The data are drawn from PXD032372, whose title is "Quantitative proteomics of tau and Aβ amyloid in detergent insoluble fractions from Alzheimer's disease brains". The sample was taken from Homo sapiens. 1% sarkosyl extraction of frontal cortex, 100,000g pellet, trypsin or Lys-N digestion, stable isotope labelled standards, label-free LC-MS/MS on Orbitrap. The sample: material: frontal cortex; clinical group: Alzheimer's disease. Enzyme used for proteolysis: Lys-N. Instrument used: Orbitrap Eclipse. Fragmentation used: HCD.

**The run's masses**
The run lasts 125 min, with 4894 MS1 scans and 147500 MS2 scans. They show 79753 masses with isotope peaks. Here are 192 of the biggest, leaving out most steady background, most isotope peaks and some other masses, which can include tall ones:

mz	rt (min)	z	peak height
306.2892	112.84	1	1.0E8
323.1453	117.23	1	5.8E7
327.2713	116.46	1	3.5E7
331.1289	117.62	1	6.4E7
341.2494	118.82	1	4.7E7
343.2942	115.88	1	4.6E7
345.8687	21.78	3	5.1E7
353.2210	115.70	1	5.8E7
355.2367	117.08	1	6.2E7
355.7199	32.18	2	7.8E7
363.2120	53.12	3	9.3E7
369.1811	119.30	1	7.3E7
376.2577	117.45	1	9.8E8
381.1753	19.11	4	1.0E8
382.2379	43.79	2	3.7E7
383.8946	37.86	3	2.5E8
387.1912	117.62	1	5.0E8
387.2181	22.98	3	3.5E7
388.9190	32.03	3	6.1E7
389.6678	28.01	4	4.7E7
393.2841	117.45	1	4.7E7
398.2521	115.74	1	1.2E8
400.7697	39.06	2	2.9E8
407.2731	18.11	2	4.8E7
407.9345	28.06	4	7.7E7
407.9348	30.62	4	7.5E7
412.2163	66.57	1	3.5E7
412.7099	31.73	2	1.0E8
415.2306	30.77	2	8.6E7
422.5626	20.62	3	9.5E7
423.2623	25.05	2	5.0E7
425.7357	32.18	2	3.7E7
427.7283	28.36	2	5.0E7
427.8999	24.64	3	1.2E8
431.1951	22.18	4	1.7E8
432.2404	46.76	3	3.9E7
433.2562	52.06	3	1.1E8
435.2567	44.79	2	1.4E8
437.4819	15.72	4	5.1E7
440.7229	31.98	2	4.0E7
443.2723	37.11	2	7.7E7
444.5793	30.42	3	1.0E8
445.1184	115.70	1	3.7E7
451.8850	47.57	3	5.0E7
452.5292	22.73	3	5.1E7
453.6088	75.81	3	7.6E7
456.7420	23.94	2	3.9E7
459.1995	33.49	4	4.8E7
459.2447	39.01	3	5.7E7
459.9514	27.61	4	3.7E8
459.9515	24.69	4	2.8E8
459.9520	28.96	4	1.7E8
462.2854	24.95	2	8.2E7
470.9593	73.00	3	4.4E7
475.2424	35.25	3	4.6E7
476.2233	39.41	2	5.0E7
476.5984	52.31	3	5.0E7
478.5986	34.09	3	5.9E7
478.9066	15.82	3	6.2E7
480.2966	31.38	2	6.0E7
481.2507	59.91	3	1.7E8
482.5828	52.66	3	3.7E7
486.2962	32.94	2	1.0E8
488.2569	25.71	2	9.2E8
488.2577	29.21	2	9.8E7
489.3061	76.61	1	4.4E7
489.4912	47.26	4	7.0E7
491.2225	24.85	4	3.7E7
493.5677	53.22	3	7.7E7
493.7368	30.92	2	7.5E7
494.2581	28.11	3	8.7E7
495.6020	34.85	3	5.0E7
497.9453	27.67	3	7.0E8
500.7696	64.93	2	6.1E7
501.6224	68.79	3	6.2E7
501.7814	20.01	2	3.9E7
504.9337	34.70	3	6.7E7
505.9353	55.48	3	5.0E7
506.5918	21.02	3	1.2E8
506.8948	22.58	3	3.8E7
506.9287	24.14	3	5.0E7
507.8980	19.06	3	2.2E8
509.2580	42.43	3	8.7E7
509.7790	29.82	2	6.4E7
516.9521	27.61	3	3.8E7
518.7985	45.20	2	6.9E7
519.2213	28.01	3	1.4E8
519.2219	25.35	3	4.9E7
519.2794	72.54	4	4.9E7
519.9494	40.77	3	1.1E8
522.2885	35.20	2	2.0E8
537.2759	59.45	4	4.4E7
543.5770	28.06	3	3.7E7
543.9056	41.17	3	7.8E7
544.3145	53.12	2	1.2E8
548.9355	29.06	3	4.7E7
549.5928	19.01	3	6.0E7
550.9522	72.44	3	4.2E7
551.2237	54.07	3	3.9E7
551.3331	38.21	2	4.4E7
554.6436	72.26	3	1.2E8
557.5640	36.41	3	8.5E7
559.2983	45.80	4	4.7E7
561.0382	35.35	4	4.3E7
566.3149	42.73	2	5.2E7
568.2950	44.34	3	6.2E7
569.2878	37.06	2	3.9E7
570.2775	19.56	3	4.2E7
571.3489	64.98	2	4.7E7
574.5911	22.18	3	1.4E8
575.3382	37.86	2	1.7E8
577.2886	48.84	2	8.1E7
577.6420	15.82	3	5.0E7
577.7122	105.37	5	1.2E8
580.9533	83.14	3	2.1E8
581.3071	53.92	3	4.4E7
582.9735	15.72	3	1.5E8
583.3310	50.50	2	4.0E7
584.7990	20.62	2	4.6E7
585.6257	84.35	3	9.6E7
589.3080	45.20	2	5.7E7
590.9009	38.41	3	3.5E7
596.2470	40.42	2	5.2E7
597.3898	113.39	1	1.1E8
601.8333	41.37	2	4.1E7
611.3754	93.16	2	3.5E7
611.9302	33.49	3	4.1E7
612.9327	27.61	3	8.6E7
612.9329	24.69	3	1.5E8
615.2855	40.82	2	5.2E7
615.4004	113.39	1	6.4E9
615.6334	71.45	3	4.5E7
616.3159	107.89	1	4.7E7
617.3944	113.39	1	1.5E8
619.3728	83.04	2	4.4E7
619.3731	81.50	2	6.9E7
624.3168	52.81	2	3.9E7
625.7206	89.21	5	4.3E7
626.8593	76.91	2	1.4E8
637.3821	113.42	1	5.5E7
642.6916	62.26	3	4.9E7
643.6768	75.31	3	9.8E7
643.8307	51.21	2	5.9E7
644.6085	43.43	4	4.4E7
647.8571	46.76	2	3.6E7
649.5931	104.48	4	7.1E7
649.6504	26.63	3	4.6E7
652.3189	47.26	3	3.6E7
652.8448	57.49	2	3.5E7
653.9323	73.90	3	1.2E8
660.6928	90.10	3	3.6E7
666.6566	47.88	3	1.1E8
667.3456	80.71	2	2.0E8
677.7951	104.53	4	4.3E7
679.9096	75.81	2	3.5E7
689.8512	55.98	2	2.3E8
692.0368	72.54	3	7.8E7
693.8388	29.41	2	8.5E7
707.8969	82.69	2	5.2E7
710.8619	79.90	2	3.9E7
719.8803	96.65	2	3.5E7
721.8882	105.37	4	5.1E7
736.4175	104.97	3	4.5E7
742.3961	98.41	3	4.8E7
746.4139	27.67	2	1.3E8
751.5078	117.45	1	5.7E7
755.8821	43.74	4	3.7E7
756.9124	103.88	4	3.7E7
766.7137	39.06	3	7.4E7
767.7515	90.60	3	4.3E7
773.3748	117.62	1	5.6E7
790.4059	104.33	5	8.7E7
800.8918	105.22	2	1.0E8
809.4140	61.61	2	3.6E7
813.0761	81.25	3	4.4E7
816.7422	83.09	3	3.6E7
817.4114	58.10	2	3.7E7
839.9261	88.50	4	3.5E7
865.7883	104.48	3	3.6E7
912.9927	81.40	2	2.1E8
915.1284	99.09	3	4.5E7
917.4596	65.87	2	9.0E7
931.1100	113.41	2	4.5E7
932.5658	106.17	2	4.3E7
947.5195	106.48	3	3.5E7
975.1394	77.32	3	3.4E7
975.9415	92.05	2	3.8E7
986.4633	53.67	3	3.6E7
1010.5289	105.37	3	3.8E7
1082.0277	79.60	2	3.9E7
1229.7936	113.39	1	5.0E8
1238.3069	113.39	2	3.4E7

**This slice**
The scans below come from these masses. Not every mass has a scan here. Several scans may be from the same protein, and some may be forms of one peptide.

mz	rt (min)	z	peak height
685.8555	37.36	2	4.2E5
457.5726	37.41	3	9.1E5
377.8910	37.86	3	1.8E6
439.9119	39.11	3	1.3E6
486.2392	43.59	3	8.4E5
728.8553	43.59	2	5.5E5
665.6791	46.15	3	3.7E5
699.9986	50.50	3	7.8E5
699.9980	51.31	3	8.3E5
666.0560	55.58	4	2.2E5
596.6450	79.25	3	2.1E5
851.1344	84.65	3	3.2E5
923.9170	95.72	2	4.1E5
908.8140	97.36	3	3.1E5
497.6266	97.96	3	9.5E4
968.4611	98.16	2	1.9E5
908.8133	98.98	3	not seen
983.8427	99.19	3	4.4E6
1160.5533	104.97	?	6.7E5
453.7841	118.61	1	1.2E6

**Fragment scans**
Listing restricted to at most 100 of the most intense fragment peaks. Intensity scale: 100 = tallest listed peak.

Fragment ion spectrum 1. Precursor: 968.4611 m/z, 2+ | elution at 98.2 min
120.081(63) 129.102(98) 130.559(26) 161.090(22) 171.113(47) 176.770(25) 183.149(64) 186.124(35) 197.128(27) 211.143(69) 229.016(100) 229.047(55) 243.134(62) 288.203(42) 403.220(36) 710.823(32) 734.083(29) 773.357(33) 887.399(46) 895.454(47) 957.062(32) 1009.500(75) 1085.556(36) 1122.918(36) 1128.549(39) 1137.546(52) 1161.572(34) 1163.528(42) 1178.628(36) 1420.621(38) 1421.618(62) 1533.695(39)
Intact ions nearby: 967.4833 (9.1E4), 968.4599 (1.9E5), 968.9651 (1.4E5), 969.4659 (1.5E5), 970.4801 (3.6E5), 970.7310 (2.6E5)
Peak identities: 161.090 -> y2 | 403.220 -> y4 | 773.357 -> b7 | 887.399 -> b8 | 1163.528 -> b10 | 1420.621 -> b12 | 710.823 -> b12++ | 1533.695 -> b13 | 120.081 -> Imm-F | 1421.618 -> b12 isotope
Possible identities:
1) KEADESLNFEEQILEAA (confidence 90%)

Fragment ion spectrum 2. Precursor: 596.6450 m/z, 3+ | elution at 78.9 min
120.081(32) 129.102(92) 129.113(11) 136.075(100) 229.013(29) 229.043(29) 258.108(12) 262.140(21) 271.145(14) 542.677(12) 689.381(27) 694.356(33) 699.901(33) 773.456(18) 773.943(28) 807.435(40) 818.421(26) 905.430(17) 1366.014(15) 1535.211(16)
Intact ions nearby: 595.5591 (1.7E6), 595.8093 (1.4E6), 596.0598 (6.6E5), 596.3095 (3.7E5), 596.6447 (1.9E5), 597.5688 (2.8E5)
Peak identities: 262.140 -> y2 | 689.381 -> y6 | 818.421 -> y7 | 694.356 -> b6 | 807.435 -> b7 | 136.075 -> Imm-Y
Possible identities:
1) KM[Oxidation]LAAYLYEVSQLKD (confidence 90%)

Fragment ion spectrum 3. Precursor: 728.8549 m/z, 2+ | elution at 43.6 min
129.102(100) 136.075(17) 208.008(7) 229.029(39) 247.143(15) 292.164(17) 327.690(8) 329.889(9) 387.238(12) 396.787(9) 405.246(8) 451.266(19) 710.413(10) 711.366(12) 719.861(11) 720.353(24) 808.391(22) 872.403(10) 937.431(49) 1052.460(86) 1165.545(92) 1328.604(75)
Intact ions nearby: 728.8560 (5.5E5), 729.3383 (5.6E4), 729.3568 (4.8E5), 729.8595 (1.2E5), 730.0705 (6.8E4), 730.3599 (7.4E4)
Peak identities: 451.266 -> y3 | 808.391 -> y6 | 937.431 -> y7 | 1052.460 -> y8 | 1165.545 -> y9 | 1328.604 -> y10 | 292.164 -> b2 | 405.246 -> b3 | 387.238 -> b3-H2O | 136.075 -> Imm-Y
Possible identities:
1) KYIDENQDRYI (confidence 99%)

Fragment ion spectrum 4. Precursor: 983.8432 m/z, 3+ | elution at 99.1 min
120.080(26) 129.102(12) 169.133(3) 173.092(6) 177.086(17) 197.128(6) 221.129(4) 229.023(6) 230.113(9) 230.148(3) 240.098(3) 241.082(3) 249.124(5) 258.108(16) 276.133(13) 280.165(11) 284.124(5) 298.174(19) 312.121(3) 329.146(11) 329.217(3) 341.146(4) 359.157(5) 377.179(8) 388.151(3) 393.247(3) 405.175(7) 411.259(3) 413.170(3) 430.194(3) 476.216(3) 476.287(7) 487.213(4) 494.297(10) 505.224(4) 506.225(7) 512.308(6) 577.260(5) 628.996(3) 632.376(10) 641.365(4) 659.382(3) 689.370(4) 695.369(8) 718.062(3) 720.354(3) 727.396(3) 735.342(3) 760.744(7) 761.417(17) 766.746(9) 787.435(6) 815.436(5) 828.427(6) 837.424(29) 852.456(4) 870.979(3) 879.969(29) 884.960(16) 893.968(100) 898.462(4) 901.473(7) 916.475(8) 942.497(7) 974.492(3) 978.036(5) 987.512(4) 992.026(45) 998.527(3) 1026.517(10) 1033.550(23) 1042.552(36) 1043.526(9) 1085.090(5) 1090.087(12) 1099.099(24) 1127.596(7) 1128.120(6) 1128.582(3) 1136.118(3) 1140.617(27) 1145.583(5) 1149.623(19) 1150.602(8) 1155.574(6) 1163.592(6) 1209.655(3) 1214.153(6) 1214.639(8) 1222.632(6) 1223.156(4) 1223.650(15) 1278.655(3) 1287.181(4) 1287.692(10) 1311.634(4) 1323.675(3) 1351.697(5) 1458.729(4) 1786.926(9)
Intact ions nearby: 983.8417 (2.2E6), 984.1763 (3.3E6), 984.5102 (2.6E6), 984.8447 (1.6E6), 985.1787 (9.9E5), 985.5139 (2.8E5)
Peak identities: 177.086 -> y2 | 505.224 -> y5 | 1163.592 -> y11 | 230.148 -> b2 | 329.217 -> b3 | 476.287 -> b4 | 632.376 -> b6 | 761.417 -> b7 | 837.424 -> b16++ | 1786.926 -> b17 | 893.968 -> b17++ | 942.497 -> b18++ | 992.026 -> b19++ | 1042.552 -> b20++ | 1099.099 -> b21++ | 1149.623 -> b22++ | 1223.156 -> b23++ | 1287.181 -> b24++ | 1351.697 -> b25++ | 230.113 -> y3-H2O | 359.157 -> y4-H2O | 487.213 -> y5-H2O | 1145.583 -> y11-H2O | 828.427 -> b16-H2O++ | 884.960 -> b17-H2O++ | 1033.550 -> b20-H2O++ | 1090.087 -> b21-H2O++ | 1140.617 -> b22-H2O++ | 1214.153 -> b23-H2O++ | 1214.639 -> b23-NH3++ | 1278.655 -> b24-NH3++ | 169.133 -> internal-PV-CO | 173.092 -> internal-AT | 197.128 -> internal-PV | 221.129 -> internal-TF-CO | 240.098 -> internal-QE-H2O | 249.124 -> internal-TF | 258.108 -> internal-QE | 276.133 -> internal-FQ | 280.165 -> internal-SIP-H2O | 298.174 -> internal-SIP | 329.146 -> internal-QEA | 377.179 -> internal-TFQ | 405.175 -> internal-FQE | 411.259 -> internal-IPVT | 430.194 -> internal-QEAT | 476.216 -> internal-FQEA | 506.225 -> internal-TFQE | 512.308 -> internal-PVTLT | 120.080 -> Imm-F | 1287.692 -> b24++ isotope
Possible identities:
1) KTVFGVEPDLTREGGSIPVTLTFQEATG (confidence 99%)

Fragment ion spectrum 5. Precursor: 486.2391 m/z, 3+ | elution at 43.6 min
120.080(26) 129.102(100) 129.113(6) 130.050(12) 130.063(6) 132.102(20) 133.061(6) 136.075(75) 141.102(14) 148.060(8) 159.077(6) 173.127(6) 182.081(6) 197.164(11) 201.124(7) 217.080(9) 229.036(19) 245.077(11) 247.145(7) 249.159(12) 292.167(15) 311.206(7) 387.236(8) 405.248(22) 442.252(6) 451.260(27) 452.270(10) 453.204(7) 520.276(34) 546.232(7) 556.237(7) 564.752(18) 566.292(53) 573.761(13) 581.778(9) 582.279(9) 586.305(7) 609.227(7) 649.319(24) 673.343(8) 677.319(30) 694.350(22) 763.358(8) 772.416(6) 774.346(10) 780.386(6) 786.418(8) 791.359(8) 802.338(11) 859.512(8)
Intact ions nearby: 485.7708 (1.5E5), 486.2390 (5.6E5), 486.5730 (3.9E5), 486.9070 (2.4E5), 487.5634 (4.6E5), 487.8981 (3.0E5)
Same neutral mass as scan 3, at another charge and at about the same time. The peaks in common include scan 3's b2, b3 and y3.
Peak identities: 132.102 -> y1 | 451.260 -> y3 | 566.292 -> y4 | 694.350 -> y5 | 292.167 -> b2 | 405.248 -> b3 | 520.276 -> b4 | 649.319 -> b5 | 763.358 -> b6 | 581.778 -> b9++ | 677.319 -> y5-NH3 | 791.359 -> y6-NH3 | 387.236 -> b3-H2O | 217.080 -> internal-DE-CO | 245.077 -> internal-DE | 129.113 -> Imm-R | 136.075 -> Imm-Y | 582.279 -> b9++ isotope
Possible identities:
1) KYIDENQDRYI (confidence 99%)

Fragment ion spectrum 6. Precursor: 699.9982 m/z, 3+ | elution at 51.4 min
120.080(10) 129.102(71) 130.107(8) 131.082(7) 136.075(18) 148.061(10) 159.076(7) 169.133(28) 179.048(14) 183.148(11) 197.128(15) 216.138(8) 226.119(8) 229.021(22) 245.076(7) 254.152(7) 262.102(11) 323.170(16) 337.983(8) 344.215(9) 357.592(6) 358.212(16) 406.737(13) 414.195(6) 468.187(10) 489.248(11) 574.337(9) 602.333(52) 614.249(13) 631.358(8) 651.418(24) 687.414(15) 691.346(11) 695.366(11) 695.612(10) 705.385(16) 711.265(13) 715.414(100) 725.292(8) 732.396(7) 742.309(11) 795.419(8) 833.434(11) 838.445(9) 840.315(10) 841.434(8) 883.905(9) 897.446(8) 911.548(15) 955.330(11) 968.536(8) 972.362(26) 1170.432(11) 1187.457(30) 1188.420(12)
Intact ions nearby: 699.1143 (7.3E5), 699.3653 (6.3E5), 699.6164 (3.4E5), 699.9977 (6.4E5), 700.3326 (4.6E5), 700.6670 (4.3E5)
Peak identities: 148.061 -> y1 | 262.102 -> y2 | 614.249 -> y5 | 742.309 -> y7 | 972.362 -> y9 | 1187.457 -> y12 | 489.248 -> b4 | 602.333 -> b5 | 715.414 -> b6 | 358.212 -> b6++ | 406.737 -> b7++ | 911.548 -> b8 | 245.076 -> y2-NH3 | 725.292 -> y7-NH3 | 840.315 -> y8-NH3 | 955.330 -> y9-NH3 | 1170.432 -> y12-NH3 | 226.119 -> b2-NH3 | 651.418 -> b6-CH4SO | 574.337 -> a5 | 131.082 -> internal-SA-CO | 159.076 -> internal-SA | 169.133 -> internal-PV-CO | 197.128 -> internal-PV
Possible identities:
1) KNVM[Oxidation]LLPVGSADDGAHSQNE (confidence 99%)

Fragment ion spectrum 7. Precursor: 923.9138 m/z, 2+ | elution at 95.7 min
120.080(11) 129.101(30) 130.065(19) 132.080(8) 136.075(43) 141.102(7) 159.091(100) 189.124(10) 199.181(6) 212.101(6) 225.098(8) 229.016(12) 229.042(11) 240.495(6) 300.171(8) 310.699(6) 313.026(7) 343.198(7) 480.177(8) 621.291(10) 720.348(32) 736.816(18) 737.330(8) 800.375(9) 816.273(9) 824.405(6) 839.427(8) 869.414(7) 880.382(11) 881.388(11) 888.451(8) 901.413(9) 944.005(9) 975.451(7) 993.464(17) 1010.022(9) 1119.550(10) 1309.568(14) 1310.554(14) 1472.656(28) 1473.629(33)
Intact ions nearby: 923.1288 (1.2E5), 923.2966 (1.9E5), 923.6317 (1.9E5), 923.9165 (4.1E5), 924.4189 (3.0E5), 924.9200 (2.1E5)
Peak identities: 189.124 -> y2 | 343.198 -> b3 | 621.291 -> b5 | 720.348 -> b6 | 880.382 -> b7 | 993.464 -> b8 | 1309.568 -> b11 | 1472.656 -> b12 | 736.816 -> b12++ | 975.451 -> b8-H2O | 300.171 -> internal-WL | 136.075 -> Imm-Y | 159.091 -> Imm-W | 881.388 -> b7 isotope
Possible identities:
1) KDVDYVC[Carbamidomethyl]ISDNYWLG (confidence 99%)

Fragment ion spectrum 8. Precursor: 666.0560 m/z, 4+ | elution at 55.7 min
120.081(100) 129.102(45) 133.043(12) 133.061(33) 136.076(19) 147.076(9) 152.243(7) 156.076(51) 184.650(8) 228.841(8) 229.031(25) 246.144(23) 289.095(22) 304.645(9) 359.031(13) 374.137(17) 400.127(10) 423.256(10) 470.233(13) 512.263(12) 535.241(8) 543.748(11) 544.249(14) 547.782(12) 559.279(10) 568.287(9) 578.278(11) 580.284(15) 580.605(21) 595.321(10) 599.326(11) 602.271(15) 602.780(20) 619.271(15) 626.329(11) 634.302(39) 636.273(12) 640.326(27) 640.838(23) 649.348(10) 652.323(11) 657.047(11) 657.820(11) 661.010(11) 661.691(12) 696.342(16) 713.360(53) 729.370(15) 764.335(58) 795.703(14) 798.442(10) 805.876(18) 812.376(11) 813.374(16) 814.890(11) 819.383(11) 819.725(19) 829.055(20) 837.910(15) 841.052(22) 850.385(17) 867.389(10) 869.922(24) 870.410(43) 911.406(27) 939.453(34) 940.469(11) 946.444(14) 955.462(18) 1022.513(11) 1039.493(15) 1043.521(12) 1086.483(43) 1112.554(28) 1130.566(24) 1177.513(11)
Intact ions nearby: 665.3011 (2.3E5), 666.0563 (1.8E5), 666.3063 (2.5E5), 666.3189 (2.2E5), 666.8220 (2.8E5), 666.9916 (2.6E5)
Peak identities: 156.076 -> y1 | 946.444 -> y8 | 636.273 -> b5 | 764.335 -> b7 | 911.406 -> b8 | 602.780 -> y10-NH3++ | 867.389 -> y14-NH3++ | 120.081 -> Imm-F | 133.043 -> Imm-C(cam)
Possible identities:
1) KAC[Carbamidomethyl]EFAGFQC[Carbamidomethyl]QIQFGPHNEQKH (confidence 60%)

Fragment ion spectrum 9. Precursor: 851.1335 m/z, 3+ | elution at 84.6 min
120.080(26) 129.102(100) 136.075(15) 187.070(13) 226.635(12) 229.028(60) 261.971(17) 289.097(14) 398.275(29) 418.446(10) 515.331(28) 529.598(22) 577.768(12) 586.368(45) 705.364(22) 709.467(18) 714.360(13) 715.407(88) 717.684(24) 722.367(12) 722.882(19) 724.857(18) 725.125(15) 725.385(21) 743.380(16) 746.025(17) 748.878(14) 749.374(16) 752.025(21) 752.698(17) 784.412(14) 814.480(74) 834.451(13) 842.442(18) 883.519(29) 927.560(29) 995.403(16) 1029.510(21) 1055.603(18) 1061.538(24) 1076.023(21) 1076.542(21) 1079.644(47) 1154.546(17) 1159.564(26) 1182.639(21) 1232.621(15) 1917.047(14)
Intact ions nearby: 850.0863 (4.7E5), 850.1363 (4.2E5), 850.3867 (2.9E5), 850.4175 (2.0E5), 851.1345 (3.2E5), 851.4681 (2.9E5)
Peak identities: 515.331 -> y5 | 586.368 -> y6 | 715.407 -> y7 | 814.480 -> y8 | 927.560 -> y9 | 1055.603 -> y10 | 398.275 -> b4 | 709.467 -> b7 | 883.519 -> b9 | 1079.644 -> b11 | 748.878 -> b14++ | 749.374 -> b14++ isotope
Possible identities:
1) KVVAPTISSPVC[Carbamidomethyl]QEQLVEAGRLVA (confidence 90%)

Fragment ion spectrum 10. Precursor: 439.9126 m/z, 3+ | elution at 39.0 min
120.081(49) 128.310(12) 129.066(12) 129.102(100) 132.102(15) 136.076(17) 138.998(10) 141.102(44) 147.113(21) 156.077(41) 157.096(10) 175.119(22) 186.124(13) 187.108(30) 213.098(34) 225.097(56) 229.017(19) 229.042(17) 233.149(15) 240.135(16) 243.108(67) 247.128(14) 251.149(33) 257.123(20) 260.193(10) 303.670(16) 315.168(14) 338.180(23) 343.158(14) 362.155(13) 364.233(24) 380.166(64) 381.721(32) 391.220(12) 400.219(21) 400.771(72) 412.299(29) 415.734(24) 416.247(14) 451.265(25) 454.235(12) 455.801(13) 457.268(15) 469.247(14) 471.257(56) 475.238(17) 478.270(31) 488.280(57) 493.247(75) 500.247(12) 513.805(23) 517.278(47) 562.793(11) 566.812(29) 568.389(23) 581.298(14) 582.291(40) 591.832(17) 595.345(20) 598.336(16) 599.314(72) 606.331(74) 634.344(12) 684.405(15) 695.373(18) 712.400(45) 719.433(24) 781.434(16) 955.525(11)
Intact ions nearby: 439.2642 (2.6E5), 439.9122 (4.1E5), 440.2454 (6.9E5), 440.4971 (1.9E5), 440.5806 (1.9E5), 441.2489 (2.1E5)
Peak identities: 156.077 -> y1 | 243.108 -> y2 | 380.166 -> y3 | 493.247 -> y4 | 247.128 -> y4++ | 606.331 -> y5 | 303.670 -> y5++ | 719.433 -> y6 | 488.280 -> y9++ | 400.219 -> b4 | 471.257 -> b5 | 599.314 -> b6 | 712.400 -> b7 | 225.097 -> y2-H2O | 362.155 -> y3-H2O | 475.238 -> y4-H2O | 415.734 -> y7-NH3++ | 454.235 -> b5-NH3 | 581.298 -> b6-H2O | 582.291 -> b6-NH3 | 695.373 -> b7-NH3 | 684.405 -> a7 | 129.066 -> internal-GA | 129.102 -> internal-VG-CO | 157.096 -> internal-VG | 251.149 -> internal-LH | 257.123 -> internal-GAQ | 338.180 -> internal-LHS | 343.158 -> internal-DVGA | 364.233 -> internal-LLH | 451.265 -> internal-LLHS
Possible identities:
1) KDVGAQILLHSH (confidence 99%)

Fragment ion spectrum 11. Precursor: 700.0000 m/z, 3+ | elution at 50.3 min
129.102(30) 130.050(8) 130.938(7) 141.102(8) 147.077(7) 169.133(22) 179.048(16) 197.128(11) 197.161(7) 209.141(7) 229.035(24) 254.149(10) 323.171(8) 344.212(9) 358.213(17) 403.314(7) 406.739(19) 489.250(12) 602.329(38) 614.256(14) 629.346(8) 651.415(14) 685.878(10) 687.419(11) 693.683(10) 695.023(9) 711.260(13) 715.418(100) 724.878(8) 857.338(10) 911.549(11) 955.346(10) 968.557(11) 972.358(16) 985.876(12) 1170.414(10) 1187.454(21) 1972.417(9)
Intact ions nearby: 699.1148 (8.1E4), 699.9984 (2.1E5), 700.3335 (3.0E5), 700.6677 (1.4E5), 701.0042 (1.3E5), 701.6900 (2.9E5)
Same precursor as scan 6. Recurring here: scan 6's b5, b6, b6++, b7++, b8, y5, y9 and y12.
Peak identities: 614.256 -> y5 | 857.338 -> y8 | 972.358 -> y9 | 1187.454 -> y12 | 489.250 -> b4 | 602.329 -> b5 | 715.418 -> b6 | 358.213 -> b6++ | 406.739 -> b7++ | 911.549 -> b8 | 968.557 -> b9 | 130.050 -> y1-H2O | 955.346 -> y9-NH3 | 651.415 -> b6-CH4SO | 687.419 -> a6 | 169.133 -> internal-PV-CO | 197.128 -> internal-PV | 254.149 -> internal-PVG
Possible identities:
1) KNVM[Oxidation]LLPVGSADDGAHSQNE (confidence 90%)

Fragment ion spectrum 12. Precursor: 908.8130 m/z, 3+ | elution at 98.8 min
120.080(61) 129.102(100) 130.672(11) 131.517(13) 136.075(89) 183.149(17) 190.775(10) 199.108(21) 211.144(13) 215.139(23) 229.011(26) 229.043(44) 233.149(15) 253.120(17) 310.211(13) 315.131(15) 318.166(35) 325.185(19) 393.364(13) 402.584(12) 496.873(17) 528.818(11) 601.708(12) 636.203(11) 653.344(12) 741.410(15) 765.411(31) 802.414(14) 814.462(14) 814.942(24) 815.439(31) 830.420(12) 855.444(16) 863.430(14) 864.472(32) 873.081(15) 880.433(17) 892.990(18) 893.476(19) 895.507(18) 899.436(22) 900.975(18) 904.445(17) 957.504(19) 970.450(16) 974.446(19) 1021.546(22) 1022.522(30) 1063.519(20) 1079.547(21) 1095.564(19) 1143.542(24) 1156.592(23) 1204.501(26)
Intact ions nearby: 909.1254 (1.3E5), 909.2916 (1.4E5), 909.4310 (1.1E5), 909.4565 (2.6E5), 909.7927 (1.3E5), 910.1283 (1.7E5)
Peak identities: 233.149 -> y2 | 765.411 -> b13++ | 814.942 -> b14++ | 864.472 -> b15++ | 892.990 -> b16++ | 957.504 -> b17++ | 1021.546 -> b18++ | 215.139 -> y2-H2O | 1156.592 -> b21-NH3++ | 310.211 -> internal-LVP | 315.131 -> internal-GEQ | 120.080 -> Imm-F | 136.075 -> Imm-Y | 815.439 -> b14++ isotope
Possible identities:
1) KFSIRLVPNM[Oxidation]TPEVVGEQVTSYLT (confidence 90%)

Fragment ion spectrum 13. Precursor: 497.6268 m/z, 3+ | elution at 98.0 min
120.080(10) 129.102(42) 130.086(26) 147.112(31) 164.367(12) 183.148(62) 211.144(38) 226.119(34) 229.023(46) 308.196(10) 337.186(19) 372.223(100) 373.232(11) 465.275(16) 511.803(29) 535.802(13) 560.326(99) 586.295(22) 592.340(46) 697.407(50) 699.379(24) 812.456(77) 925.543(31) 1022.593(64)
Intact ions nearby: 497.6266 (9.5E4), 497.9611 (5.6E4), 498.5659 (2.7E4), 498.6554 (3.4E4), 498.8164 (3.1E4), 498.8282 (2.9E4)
Peak identities: 147.112 -> y1 | 372.223 -> y3 | 535.802 -> y10++ | 592.340 -> y11++ | 697.407 -> y13++ | 465.275 -> y13+++ | 308.196 -> b3 | 560.326 -> b11++ | 129.102 -> y1-H2O | 130.086 -> y1-NH3 | 183.148 -> internal-PI-CO | 211.144 -> internal-PI | 226.119 -> internal-PQ
Possible identities:
1) PPILLGRLGSDPQK (confidence 90%)

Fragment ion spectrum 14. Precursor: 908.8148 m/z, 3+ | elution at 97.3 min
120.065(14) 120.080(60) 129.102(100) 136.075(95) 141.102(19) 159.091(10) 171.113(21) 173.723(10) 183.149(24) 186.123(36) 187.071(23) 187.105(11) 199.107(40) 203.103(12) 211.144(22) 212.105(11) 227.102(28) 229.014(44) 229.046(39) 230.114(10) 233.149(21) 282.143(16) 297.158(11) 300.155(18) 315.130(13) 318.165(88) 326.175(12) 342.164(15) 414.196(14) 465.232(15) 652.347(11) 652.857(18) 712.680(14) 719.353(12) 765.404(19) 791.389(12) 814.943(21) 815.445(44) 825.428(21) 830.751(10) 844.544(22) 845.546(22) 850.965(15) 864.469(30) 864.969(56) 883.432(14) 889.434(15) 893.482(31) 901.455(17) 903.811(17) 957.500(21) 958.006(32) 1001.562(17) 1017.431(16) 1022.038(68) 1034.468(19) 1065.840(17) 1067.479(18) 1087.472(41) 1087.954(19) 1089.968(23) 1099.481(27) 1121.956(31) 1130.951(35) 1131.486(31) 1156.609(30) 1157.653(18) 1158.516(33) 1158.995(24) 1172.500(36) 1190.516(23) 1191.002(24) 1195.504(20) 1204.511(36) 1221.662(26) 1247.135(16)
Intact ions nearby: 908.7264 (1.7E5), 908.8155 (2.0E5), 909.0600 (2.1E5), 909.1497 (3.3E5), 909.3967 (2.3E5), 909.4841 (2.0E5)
The same precursor as scan 12. The peaks in common include that scan's b13++, b14++, b15++, b17++ and y2.
Peak identities: 120.065 -> y1 | 233.149 -> y2 | 844.544 -> b7 | 765.404 -> b13++ | 814.943 -> b14++ | 864.469 -> b15++ | 957.500 -> b17++ | 465.232 -> y4-H2O | 1156.609 -> b21-NH3++ | 120.080 -> Imm-F | 136.075 -> Imm-Y | 845.546 -> b7 isotope | 864.969 -> b15++ isotope | 958.006 -> b17++ isotope
Possible identities:
1) KFSIRLVPNM[Oxidation]TPEVVGEQVTSYLT (confidence 90%)

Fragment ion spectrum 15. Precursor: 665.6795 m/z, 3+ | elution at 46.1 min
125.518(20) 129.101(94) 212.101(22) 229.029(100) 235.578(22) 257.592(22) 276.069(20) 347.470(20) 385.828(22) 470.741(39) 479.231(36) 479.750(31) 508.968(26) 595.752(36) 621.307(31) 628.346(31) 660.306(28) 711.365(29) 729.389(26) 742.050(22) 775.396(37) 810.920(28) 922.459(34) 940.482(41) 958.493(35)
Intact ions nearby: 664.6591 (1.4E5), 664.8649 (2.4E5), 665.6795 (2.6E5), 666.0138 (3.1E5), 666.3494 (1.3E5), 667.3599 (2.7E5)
Peak identities: 628.346 -> b7 | 729.389 -> b8 | 958.493 -> b10 | 479.750 -> b10++ | 775.396 -> b16++ | 810.920 -> b17++ | 940.482 -> b20++ | 470.741 -> b10-H2O++
Possible identities:
1) KQAAASATQTIAAAQHAASTP (confidence 90%)

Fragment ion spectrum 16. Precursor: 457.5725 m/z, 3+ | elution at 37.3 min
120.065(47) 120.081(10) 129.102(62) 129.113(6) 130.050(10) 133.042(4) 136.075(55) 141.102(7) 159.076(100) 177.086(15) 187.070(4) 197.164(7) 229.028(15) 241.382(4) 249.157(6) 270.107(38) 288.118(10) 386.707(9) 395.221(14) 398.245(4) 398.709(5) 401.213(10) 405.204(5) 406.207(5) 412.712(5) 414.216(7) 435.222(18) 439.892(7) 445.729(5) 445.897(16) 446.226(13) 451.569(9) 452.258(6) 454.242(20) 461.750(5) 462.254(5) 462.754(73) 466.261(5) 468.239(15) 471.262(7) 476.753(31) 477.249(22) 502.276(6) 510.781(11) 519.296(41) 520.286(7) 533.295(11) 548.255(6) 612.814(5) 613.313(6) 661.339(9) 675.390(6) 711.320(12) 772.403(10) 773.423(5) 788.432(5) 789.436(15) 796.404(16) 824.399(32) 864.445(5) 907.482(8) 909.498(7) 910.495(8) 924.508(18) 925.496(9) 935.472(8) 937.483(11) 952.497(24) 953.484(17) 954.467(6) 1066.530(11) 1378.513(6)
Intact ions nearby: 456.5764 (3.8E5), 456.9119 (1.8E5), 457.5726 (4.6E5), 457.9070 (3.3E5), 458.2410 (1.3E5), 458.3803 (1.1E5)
Peak identities: 120.065 -> y1 | 177.086 -> y2 | 675.390 -> b5 | 789.436 -> b6 | 395.221 -> b6++ | 952.497 -> b7 | 476.753 -> b7++ | 533.295 -> b8++ | 159.076 -> y2-H2O | 288.118 -> y3-H2O | 772.403 -> b6-NH3 | 386.707 -> b6-NH3++ | 935.472 -> b7-NH3 | 468.239 -> b7-NH3++ | 924.508 -> a7 | 451.569 -> prec-H2O+++ | 548.255 -> internal-NRYN | 129.113 -> Imm-R | 136.075 -> Imm-Y
Possible identities:
1) KLNRYNYIEGT (confidence 99%)

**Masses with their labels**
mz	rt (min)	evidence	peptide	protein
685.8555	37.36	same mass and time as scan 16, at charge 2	KLNRYNYIEGT	CNDP2
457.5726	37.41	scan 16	KLNRYNYIEGT	CNDP2
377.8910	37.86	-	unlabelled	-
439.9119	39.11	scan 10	KDVGAQILLHSH	CNDP2
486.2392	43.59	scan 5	KYIDENQDRYI	CNDP2
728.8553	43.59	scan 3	KYIDENQDRYI	CNDP2
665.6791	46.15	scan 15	KQAAASATQTIAAAQHAASTP	TLN1
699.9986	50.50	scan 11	KNVM[Oxidation]LLPVGSADDGAHSQNE	CNDP2
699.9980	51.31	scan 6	KNVM[Oxidation]LLPVGSADDGAHSQNE	CNDP2
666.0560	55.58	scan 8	KAC[Carbamidomethyl]EFAGFQC[Carbamidomethyl]QIQFGPHNEQKH (uncertain)	TLN1, if the peptide is right
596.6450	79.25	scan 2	KM[Oxidation]LAAYLYEVSQLKD	CNDP2
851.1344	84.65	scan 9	KVVAPTISSPVC[Carbamidomethyl]QEQLVEAGRLVA	TLN1
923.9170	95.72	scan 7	KDVDYVC[Carbamidomethyl]ISDNYWLG	CNDP2
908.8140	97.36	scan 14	KFSIRLVPNM[Oxidation]TPEVVGEQVTSYLT	CNDP2
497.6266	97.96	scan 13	PPILLGRLGSDPQK	CNDP2
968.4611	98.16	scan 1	KEADESLNFEEQILEAA	TLN1
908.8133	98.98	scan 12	KFSIRLVPNM[Oxidation]TPEVVGEQVTSYLT	CNDP2
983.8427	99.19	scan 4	KTVFGVEPDLTREGGSIPVTLTFQEATG	CNDP2
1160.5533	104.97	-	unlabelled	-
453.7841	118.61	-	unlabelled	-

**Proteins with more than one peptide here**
- Scans 1, 9 and 15: 3 peptides of Talin-1 (TLN1, Q9Y490). These scans cover residues 721-744, 922-942 and 2333-2349 of its 2541 residues. Scan 8 may belong here too.
- Scans 2, 3, 4, 5, 6, 7, 10, 11, 12, 13, 14 and 16: 9 peptides of Cytosolic non-specific dipeptidase (CNDP2, Q96KP4). These scans cover residues 9-19, 78-91, 186-200, 289-300, 339-362 and 402-475 of its 475 residues.